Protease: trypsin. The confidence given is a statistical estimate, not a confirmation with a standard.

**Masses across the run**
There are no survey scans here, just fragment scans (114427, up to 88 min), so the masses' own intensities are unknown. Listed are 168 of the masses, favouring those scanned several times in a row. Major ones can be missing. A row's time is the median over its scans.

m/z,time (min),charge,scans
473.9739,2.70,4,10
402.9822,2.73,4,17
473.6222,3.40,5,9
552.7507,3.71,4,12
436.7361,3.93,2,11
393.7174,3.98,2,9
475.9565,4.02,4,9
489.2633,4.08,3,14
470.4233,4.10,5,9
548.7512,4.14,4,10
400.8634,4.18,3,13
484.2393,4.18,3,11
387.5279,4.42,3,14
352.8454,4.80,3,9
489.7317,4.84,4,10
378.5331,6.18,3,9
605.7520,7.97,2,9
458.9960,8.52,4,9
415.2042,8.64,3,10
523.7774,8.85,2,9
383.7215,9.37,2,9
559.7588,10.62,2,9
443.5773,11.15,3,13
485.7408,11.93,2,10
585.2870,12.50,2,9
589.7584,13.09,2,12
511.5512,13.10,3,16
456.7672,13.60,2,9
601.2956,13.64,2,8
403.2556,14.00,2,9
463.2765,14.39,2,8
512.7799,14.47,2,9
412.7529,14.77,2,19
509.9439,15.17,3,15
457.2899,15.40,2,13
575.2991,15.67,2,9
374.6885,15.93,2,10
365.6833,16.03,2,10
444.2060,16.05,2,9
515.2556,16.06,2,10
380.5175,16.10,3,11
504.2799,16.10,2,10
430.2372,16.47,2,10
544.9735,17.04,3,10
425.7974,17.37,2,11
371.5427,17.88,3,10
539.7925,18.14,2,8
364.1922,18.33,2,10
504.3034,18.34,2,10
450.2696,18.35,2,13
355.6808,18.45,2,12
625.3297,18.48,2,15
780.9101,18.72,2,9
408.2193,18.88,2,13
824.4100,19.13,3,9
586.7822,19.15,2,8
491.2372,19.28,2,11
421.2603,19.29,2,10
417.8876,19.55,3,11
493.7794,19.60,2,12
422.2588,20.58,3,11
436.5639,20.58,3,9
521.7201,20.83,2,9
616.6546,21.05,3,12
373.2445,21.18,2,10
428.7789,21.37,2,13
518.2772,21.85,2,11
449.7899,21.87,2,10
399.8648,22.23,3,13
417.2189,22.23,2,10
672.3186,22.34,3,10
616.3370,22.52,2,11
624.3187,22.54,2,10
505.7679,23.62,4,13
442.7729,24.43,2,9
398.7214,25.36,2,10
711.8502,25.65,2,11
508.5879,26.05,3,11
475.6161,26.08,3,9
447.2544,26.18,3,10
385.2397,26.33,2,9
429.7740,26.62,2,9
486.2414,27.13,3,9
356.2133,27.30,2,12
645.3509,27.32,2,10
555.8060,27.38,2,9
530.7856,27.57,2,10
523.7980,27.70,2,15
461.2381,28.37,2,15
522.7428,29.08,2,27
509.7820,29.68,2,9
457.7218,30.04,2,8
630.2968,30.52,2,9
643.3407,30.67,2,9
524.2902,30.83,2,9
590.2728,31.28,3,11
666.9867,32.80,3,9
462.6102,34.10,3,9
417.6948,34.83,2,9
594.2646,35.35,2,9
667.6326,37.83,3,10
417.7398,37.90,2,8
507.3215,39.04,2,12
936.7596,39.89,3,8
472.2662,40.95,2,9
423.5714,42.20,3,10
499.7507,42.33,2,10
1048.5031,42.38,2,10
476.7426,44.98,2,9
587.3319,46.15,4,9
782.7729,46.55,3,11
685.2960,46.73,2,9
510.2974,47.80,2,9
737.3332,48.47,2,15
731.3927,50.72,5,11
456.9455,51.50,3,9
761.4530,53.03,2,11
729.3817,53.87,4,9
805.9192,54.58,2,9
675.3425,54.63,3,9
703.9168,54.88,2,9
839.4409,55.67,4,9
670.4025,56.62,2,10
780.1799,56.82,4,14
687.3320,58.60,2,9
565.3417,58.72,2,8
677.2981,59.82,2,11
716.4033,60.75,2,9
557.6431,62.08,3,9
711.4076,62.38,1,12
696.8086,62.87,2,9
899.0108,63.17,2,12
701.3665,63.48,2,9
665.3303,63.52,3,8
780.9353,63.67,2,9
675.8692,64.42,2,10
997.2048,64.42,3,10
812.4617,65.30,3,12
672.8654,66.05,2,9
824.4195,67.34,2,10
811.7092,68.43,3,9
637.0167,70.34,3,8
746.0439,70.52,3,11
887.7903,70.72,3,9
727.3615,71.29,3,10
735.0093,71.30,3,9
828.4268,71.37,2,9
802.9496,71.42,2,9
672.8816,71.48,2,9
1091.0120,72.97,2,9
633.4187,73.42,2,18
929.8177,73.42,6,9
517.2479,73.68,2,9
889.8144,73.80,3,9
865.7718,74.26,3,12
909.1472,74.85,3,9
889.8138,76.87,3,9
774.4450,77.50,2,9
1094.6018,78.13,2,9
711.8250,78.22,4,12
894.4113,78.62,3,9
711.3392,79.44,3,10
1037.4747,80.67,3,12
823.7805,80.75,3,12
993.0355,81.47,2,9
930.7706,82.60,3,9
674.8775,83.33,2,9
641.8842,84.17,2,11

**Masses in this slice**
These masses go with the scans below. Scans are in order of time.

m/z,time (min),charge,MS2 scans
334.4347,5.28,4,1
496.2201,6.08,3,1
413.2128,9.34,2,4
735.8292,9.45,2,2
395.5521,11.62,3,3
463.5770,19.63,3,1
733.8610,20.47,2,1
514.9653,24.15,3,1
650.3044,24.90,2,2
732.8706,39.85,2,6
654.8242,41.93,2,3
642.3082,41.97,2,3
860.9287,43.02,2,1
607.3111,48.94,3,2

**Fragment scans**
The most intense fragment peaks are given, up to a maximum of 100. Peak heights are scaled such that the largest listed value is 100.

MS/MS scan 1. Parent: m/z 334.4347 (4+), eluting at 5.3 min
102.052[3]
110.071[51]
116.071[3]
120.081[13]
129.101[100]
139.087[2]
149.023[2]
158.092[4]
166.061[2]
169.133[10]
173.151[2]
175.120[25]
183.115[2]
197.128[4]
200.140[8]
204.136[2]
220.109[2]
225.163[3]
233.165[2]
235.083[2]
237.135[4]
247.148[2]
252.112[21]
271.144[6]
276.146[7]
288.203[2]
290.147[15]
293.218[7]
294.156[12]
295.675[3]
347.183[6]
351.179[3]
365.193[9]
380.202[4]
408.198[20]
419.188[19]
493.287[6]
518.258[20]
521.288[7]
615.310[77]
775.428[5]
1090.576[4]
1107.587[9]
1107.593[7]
Annotated peaks: 175.120 [y1] | 290.147 [y2] | 419.188 [y3] | 518.258 [y4] | 615.310 [y5] | 1107.593 [y9] | 365.193 [b4] | 158.092 [y1-NH3] | 1090.576 [y9-NH3] | 347.183 [b4-H2O] | 200.140 [a3] | 169.133 [internal PV-CO] | 197.128 [internal PV] | 237.135 [internal VH] | 252.112 [internal HN] | 294.156 [internal GVH] | 351.179 [internal VHN] | 408.198 [internal GVHN] | 493.287 [internal HNIK] | 110.071 [immonium H]
First choice: AGVHNIKPVEDR
Confidence: 99%
Alternatives: none in contention

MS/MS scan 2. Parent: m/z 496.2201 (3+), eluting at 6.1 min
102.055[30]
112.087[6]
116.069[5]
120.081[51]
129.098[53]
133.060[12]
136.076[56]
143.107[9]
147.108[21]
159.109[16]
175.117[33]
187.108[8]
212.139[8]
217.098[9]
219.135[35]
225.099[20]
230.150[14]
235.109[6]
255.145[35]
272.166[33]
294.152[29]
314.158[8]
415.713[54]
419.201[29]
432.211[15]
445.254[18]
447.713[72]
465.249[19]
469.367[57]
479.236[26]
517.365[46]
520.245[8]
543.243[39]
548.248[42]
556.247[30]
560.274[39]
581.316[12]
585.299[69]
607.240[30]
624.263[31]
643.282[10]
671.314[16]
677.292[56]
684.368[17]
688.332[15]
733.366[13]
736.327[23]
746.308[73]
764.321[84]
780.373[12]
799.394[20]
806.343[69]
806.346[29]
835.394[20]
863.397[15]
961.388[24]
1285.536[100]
Annotated peaks: 294.152 [y2] | 624.263 [y5] | 419.201 [b3] | 548.248 [b4] | 677.292 [b5] | 764.321 [b6] | 863.397 [b7] | 230.150 [y2-CH4SO] | 432.211 [y4-CH4SO] | 607.240 [y5-NH3] | 746.308 [b6-H2O] | 736.327 [a6] | 835.394 [a7] | 102.055 [immonium E] | 112.087 [immonium R-NH3] | 120.081 [immonium F]
First choice: RFDEESVQSDM(ox)K
Confidence: 99%
Alternatives: none in contention

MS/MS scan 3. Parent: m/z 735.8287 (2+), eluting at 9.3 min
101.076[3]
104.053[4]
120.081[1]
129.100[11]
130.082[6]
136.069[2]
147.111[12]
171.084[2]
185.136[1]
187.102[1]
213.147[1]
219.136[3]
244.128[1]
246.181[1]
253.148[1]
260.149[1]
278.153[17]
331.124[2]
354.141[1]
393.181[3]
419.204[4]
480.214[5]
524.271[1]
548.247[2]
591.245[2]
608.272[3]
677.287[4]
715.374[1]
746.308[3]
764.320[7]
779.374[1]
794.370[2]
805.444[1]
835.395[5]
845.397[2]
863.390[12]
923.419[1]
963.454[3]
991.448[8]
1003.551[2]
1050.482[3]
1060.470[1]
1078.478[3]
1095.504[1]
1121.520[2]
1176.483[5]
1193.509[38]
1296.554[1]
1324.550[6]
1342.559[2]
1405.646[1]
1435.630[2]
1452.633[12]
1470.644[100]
Against scan 2, this peptide measures about 16.00 Da lighter. Shared peaks include that scan's b3, b4, b5, b6 and b7. Shifted by that mass: that scan's y2 to 278.153, y5 to 608.272.
Annotated peaks: 147.111 [y1] | 278.153 [y2] | 393.181 [y3] | 480.214 [y4] | 608.272 [y5] | 794.370 [y7] | 923.419 [y8] | 419.204 [b3] | 548.247 [b4] | 677.287 [b5] | 764.320 [b6] | 863.390 [b7] | 991.448 [b8] | 1078.478 [b9] | 1193.509 [b10] | 1324.550 [b11] | 591.245 [y5-NH3] | 1296.554 [y11-H2O] | 746.308 [b6-H2O] | 1060.470 [b9-H2O] | 1176.483 [b10-NH3] | 835.395 [a7] | 963.454 [a8] | 1050.482 [a9] | 331.124 [internal QSD] | 104.053 [immonium M] | 120.081 [immonium F]
First choice: RFDEESVQSDMK
Confidence: 99%
Alternatives: none in contention

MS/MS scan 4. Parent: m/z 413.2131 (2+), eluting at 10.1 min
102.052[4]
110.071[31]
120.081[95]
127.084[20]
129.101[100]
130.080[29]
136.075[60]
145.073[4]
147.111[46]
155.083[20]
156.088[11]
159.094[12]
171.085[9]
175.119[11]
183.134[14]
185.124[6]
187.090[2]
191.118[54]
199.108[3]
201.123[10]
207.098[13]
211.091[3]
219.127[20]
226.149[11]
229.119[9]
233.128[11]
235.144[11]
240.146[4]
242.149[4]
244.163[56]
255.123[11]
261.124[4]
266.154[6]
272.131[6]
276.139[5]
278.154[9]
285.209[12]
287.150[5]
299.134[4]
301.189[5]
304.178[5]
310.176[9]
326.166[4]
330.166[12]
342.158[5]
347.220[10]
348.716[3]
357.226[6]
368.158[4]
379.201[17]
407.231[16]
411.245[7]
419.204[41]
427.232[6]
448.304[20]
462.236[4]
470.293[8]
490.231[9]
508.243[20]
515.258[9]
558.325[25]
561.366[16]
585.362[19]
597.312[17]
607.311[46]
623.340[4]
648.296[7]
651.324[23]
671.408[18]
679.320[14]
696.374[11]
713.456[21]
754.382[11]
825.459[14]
Annotated peaks: 147.111 [y1] | 278.154 [y2] | 379.201 [y3] | 508.243 [y4] | 607.311 [y5] | 754.382 [y6] | 679.320 [b6] | 129.101 [y1-H2O] | 261.124 [y2-NH3] | 490.231 [y4-H2O] | 191.118 [a2] | 330.166 [internal VET] | 120.081 [immonium F]
First choice: AFVETMK
Confidence: 99%
Alternatives: none in contention

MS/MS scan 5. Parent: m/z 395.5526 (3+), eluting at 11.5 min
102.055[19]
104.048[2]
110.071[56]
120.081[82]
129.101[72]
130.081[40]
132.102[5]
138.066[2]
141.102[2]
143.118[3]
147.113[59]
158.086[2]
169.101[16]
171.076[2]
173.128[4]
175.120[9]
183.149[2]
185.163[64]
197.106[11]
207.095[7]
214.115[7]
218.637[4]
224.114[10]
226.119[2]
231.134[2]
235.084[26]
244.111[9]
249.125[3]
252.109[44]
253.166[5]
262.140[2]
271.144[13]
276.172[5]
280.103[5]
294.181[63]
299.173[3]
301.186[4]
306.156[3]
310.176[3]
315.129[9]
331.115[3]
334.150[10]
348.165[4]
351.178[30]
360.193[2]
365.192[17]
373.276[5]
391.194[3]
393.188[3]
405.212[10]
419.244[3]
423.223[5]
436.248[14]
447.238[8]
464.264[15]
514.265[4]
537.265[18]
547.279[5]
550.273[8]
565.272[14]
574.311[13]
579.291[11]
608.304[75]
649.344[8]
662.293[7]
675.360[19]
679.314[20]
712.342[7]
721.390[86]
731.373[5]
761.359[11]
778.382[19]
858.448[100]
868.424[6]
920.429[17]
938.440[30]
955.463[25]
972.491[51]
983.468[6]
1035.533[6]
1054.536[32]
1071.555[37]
Annotated peaks: 147.113 [y1] | 294.181 [y2] | 423.223 [y3] | 537.265 [y4] | 608.304 [y5] | 721.390 [y6] | 858.448 [y7] | 972.491 [y8] | 1071.555 [y9] | 464.264 [b4] | 129.101 [y1-H2O] | 276.172 [y2-H2O] | 405.212 [y3-H2O] | 955.463 [y8-NH3] | 1054.536 [y9-NH3] | 310.176 [b3-NH3] | 447.238 [b4-NH3] | 185.163 [a2] | 224.114 [internal NH-CO] | 252.109 [internal NH] | 299.173 [internal LAN] | 315.129 [internal ANE] | 351.178 [internal VNH] | 365.192 [internal NHL] | 102.055 [immonium E] | 110.071 [immonium H] | 120.081 [immonium F]
First choice: LVNHLANEFK
Confidence: 99%
Alternatives: none in contention

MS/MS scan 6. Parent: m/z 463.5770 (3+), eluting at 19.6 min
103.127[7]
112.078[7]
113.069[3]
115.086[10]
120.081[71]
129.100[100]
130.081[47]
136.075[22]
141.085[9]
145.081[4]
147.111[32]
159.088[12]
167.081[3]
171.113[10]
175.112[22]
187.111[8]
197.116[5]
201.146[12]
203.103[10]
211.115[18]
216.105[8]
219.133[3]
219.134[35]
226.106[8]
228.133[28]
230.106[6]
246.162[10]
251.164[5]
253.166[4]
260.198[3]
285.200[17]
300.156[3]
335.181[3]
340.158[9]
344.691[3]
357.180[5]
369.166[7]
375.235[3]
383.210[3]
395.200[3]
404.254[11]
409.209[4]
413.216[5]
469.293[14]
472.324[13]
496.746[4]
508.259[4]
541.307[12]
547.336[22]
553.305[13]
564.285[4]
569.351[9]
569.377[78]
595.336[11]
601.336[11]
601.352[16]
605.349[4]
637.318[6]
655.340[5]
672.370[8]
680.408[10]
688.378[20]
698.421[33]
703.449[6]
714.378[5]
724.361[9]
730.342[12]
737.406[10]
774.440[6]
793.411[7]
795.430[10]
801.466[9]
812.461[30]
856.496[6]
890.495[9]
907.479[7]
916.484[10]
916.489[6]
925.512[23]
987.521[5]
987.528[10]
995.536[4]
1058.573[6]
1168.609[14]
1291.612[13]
Annotated peaks: 147.111 [y1] | 260.198 [y2] | 404.254 [y4] | 541.307 [y5] | 688.378 [y6] | 344.691 [y6^2] | 801.466 [y7] | 916.489 [y8] | 987.528 [y9] | 1058.573 [y10] | 203.103 [b2] | 1168.609 [y11-H2O] | 120.081 [immonium F]
First choice: TTQAADIFHSGIK
Confidence: 99%
Alternatives: none in contention

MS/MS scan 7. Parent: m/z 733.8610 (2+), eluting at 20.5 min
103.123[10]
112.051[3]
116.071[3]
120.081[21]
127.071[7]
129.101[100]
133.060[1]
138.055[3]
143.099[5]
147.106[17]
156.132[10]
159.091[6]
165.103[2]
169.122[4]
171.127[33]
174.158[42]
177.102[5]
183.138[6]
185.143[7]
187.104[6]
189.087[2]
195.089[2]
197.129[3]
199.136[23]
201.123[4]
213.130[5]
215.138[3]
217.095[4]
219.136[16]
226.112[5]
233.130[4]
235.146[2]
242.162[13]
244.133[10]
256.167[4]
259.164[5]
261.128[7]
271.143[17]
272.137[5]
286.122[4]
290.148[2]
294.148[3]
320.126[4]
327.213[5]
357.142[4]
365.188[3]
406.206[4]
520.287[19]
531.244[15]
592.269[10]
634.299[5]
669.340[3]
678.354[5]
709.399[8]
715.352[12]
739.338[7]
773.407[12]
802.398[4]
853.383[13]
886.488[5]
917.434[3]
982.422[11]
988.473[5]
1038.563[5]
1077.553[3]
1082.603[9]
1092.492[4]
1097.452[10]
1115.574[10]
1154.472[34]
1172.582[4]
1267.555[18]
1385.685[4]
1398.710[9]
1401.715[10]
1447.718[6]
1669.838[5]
Annotated peaks: 294.148 [y2] | 365.188 [y3] | 773.407 [y7] | 886.488 [y8] | 320.126 [b3] | 1172.582 [b11] | 709.399 [y7-CH4SO] | 1082.603 [y10-CH4SO] | 177.102 [a2] | 120.081 [immonium F]
First choice: FGDPYLHSAIAM(ox)K picked at isotope +1
Confidence: 60%
Alternatives: none in contention

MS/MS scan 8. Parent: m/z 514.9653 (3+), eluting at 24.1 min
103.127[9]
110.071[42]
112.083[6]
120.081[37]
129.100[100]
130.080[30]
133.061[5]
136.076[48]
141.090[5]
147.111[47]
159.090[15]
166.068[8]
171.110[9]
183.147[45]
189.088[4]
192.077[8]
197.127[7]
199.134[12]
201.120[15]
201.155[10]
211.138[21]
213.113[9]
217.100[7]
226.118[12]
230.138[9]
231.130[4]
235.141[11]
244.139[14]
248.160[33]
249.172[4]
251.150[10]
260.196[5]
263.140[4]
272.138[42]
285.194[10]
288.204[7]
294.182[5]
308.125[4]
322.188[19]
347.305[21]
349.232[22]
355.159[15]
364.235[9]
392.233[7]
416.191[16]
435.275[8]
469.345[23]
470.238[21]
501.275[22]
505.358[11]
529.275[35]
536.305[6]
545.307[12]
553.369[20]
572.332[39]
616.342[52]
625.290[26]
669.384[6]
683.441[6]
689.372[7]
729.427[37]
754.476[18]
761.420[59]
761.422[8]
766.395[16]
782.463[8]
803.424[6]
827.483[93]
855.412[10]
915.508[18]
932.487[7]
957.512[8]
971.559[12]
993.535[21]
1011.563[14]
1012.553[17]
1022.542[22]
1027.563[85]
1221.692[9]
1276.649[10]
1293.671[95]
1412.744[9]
Annotated peaks: 147.111 [y1] | 260.196 [y2] | 536.305 [y4] | 761.420 [y6] | 971.559 [y8] | 1221.692 [y10] | 322.188 [b3] | 435.275 [b4] | 572.332 [b5] | 669.384 [b6] | 782.463 [b7] | 754.476 [a7] | 110.071 [immonium H] | 120.081 [immonium F]
First choice: AHIIHPLPQEFIK
Confidence: 99%
Alternatives: none in contention

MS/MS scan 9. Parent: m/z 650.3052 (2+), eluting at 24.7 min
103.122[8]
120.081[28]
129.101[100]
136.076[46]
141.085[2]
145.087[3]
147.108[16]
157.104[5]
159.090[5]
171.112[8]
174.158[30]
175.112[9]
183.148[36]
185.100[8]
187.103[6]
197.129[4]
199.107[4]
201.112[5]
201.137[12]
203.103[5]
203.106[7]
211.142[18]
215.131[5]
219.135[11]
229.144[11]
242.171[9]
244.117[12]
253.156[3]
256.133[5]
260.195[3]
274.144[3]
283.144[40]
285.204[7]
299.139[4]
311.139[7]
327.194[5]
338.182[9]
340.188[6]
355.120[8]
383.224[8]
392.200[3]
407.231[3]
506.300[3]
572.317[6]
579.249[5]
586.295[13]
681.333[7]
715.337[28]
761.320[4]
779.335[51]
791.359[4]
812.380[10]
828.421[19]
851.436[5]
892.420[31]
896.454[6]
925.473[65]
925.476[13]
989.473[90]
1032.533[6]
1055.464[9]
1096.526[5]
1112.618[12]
Annotated peaks: 779.335 [y6] | 892.420 [y7] | 989.473 [y8] | 311.139 [b2] | 586.295 [y5-CH4SO] | 715.337 [y6-CH4SO] | 761.320 [y6-H2O] | 828.421 [y7-CH4SO] | 925.473 [y8-CH4SO] | 283.144 [a2] | 340.188 [internal PLE] | 120.081 [immonium F] | 136.076 [immonium Y]
First choice: YFPLEAM(ox)QER
Confidence: 90%
Alternatives: none in contention

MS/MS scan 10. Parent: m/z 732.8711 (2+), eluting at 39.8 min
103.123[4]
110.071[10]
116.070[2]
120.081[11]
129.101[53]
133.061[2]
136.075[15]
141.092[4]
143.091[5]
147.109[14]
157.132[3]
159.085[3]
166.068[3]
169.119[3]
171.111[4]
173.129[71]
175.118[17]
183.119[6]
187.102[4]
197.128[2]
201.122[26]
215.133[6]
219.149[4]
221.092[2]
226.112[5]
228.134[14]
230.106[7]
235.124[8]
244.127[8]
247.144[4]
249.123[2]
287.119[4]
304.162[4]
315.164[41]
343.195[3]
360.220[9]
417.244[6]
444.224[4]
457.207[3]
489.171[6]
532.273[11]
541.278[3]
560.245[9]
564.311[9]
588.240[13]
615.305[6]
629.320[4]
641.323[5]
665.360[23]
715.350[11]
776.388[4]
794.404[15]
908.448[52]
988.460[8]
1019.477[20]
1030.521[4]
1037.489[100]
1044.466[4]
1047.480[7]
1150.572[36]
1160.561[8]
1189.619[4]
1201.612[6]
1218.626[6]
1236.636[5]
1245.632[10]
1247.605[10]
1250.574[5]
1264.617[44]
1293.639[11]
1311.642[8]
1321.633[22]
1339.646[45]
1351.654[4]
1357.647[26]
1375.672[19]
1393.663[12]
Annotated peaks: 175.118 [y1] | 304.162 [y2] | 417.244 [y3] | 564.311 [y4] | 665.360 [y5] | 794.404 [y6] | 908.448 [y7] | 1037.489 [y8] | 1150.572 [y9] | 1264.617 [y10] | 201.122 [b2] | 315.164 [b3] | 776.388 [y6-H2O] | 1019.477 [y8-H2O] | 1247.605 [y10-NH3] | 173.129 [a2] | 228.134 [internal IN] | 249.123 [internal TF] | 120.081 [immonium F]
First choice: SINIENETFLER
Confidence: 99%
Alternatives: none in contention

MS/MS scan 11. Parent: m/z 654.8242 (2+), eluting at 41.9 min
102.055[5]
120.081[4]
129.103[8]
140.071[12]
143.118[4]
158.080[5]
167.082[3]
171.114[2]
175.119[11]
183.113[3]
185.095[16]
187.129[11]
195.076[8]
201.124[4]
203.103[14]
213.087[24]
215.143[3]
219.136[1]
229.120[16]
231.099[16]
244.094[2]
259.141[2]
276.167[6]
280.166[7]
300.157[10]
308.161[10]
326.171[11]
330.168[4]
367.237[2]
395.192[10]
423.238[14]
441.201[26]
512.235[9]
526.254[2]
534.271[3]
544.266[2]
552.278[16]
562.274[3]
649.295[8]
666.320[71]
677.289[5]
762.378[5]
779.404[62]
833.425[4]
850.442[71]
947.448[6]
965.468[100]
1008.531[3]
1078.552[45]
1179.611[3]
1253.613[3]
Annotated peaks: 175.119 [y1] | 276.167 [y2] | 423.238 [y3] | 552.278 [y4] | 666.320 [y5] | 779.404 [y6] | 850.442 [y7] | 965.468 [y8] | 1078.552 [y9] | 1179.611 [y10] | 231.099 [b2] | 259.141 [y2-NH3] | 534.271 [y4-H2O] | 649.295 [y5-NH3] | 762.378 [y6-NH3] | 213.087 [b2-H2O] | 326.171 [b3-H2O] | 441.201 [b4-H2O] | 512.235 [b5-H2O] | 102.055 [a1] | 203.103 [a2] | 201.124 [internal LD-CO] | 229.120 [internal LD] | 244.094 [internal NE] | 300.157 [internal LDA] | 330.168 [internal TLD] | 120.081 [immonium F]
First choice: ETLDALNEFTR
Confidence: 99%
Alternatives: none in contention

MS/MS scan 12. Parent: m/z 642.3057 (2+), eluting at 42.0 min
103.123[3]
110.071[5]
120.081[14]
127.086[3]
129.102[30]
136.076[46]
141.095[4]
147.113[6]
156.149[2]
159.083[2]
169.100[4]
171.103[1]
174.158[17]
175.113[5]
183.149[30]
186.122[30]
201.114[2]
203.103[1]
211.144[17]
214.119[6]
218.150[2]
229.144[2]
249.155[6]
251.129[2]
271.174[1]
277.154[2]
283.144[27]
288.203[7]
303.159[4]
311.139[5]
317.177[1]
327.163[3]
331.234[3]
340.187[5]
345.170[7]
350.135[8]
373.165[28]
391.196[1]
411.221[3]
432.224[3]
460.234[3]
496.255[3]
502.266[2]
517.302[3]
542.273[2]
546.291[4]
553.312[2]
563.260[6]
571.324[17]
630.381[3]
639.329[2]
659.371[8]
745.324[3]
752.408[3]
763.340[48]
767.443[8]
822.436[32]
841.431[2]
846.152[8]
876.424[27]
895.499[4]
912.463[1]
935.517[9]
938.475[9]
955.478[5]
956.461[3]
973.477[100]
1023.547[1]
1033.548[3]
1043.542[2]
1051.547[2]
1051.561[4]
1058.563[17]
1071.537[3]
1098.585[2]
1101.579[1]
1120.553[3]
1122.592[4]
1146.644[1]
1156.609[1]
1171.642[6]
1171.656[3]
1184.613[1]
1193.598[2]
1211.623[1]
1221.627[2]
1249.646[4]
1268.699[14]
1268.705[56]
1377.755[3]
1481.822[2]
Relative to scan 9, this peptide measures about 16.00 Da lighter. Recurring here: that scan's b2. Shifted by that mass: scan 9's y6 to 763.340, y7 to 876.424, y8 to 973.477.
Annotated peaks: 432.224 [y3] | 563.260 [y4] | 763.340 [y6] | 876.424 [y7] | 973.477 [y8] | 1120.553 [y9] | 311.139 [b2] | 745.324 [y6-H2O] | 373.165 [y6-H2O^2] | 283.144 [a2] | 340.187 [internal PLE] | 411.221 [internal PLEA] | 120.081 [immonium F] | 136.076 [immonium Y]
First choice: YFPLEAMQER
Confidence: 98%
Alternatives: none in contention

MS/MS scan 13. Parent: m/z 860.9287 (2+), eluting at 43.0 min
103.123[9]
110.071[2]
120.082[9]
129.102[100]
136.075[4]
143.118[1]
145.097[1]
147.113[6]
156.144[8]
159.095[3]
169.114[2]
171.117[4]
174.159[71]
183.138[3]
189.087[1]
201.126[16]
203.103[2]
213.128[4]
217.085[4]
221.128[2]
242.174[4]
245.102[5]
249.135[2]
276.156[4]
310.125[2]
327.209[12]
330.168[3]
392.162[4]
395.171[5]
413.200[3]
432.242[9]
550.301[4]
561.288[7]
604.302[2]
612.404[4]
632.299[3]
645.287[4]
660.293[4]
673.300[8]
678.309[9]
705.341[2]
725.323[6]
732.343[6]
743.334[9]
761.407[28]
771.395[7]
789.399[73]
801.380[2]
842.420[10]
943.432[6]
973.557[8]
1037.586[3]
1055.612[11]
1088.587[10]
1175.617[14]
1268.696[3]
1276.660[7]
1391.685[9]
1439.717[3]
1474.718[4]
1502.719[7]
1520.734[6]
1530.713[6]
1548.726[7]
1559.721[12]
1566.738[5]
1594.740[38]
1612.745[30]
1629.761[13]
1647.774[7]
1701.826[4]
Annotated peaks: 147.113 [y1] | 276.156 [y2] | 432.242 [y4] | 561.288 [y5] | 761.407 [y7] | 973.557 [y9] | 1088.587 [y10] | 1175.617 [y11] | 1276.660 [y12] | 1391.685 [y13] | 1520.734 [y14] | 201.126 [b2] | 330.168 [b3] | 129.102 [y1-H2O] | 1502.719 [y14-H2O]
First choice: SIEDTSDLVSLEGVEK
Confidence: 99%
Alternatives: none in contention

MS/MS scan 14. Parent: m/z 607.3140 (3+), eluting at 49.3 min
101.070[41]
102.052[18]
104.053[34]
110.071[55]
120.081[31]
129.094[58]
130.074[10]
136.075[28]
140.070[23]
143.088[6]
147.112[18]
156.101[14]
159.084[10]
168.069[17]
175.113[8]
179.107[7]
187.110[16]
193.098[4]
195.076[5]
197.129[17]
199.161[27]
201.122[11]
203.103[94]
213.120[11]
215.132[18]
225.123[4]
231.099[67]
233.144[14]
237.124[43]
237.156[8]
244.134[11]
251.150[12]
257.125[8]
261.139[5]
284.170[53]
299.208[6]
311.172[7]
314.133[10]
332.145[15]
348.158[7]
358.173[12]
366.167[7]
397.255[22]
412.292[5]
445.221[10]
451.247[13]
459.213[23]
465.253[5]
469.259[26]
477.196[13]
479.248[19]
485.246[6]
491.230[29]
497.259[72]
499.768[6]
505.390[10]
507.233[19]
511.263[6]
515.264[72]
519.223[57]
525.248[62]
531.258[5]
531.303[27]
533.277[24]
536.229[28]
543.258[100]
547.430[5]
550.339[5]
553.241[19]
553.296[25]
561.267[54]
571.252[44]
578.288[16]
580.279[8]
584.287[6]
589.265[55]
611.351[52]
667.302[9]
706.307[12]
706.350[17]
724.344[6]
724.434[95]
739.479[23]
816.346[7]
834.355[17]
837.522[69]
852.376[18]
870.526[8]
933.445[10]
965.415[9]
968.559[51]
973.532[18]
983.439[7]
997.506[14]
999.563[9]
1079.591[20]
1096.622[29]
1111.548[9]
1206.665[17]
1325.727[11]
Annotated peaks: 147.112 [y1] | 284.170 [y2] | 397.255 [y3] | 611.351 [y5] | 724.434 [y6] | 837.522 [y7] | 968.559 [y8] | 1096.622 [y9] | 1325.727 [y11] | 231.099 [b2] | 332.145 [b3] | 852.376 [b7] | 1079.591 [y9-NH3] | 1206.665 [y10-H2O] | 314.133 [b3-H2O] | 477.196 [b4-H2O] | 706.307 [b6-H2O] | 834.355 [b7-H2O] | 965.415 [b8-H2O] | 203.103 [a2] | 348.158 [internal TYT-H2O] | 358.173 [internal TQQ] | 366.167 [internal TYT] | 101.070 [immonium Q] | 104.053 [immonium M] | 110.071 [immonium H] | 136.075 [immonium Y]
First choice: TETYTQQMIIDVLHK
Confidence: 99%
Alternatives: none in contention

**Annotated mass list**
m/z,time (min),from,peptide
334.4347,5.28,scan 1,AGVHNIKPVEDR
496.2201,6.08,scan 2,RFDEESVQSDM(ox)K
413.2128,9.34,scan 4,AFVETMK
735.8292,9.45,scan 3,RFDEESVQSDMK
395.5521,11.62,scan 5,LVNHLANEFK
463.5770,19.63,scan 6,TTQAADIFHSGIK
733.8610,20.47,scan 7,FGDPYLHSAIAM(ox)K picked at isotope +1 (uncertain)
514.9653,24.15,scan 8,AHIIHPLPQEFIK
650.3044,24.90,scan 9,YFPLEAM(ox)QER
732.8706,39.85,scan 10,SINIENETFLER
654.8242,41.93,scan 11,ETLDALNEFTR
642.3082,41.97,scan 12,YFPLEAMQER
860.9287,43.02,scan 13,SIEDTSDLVSLEGVEK
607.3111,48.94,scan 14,TETYTQQMIIDVLHK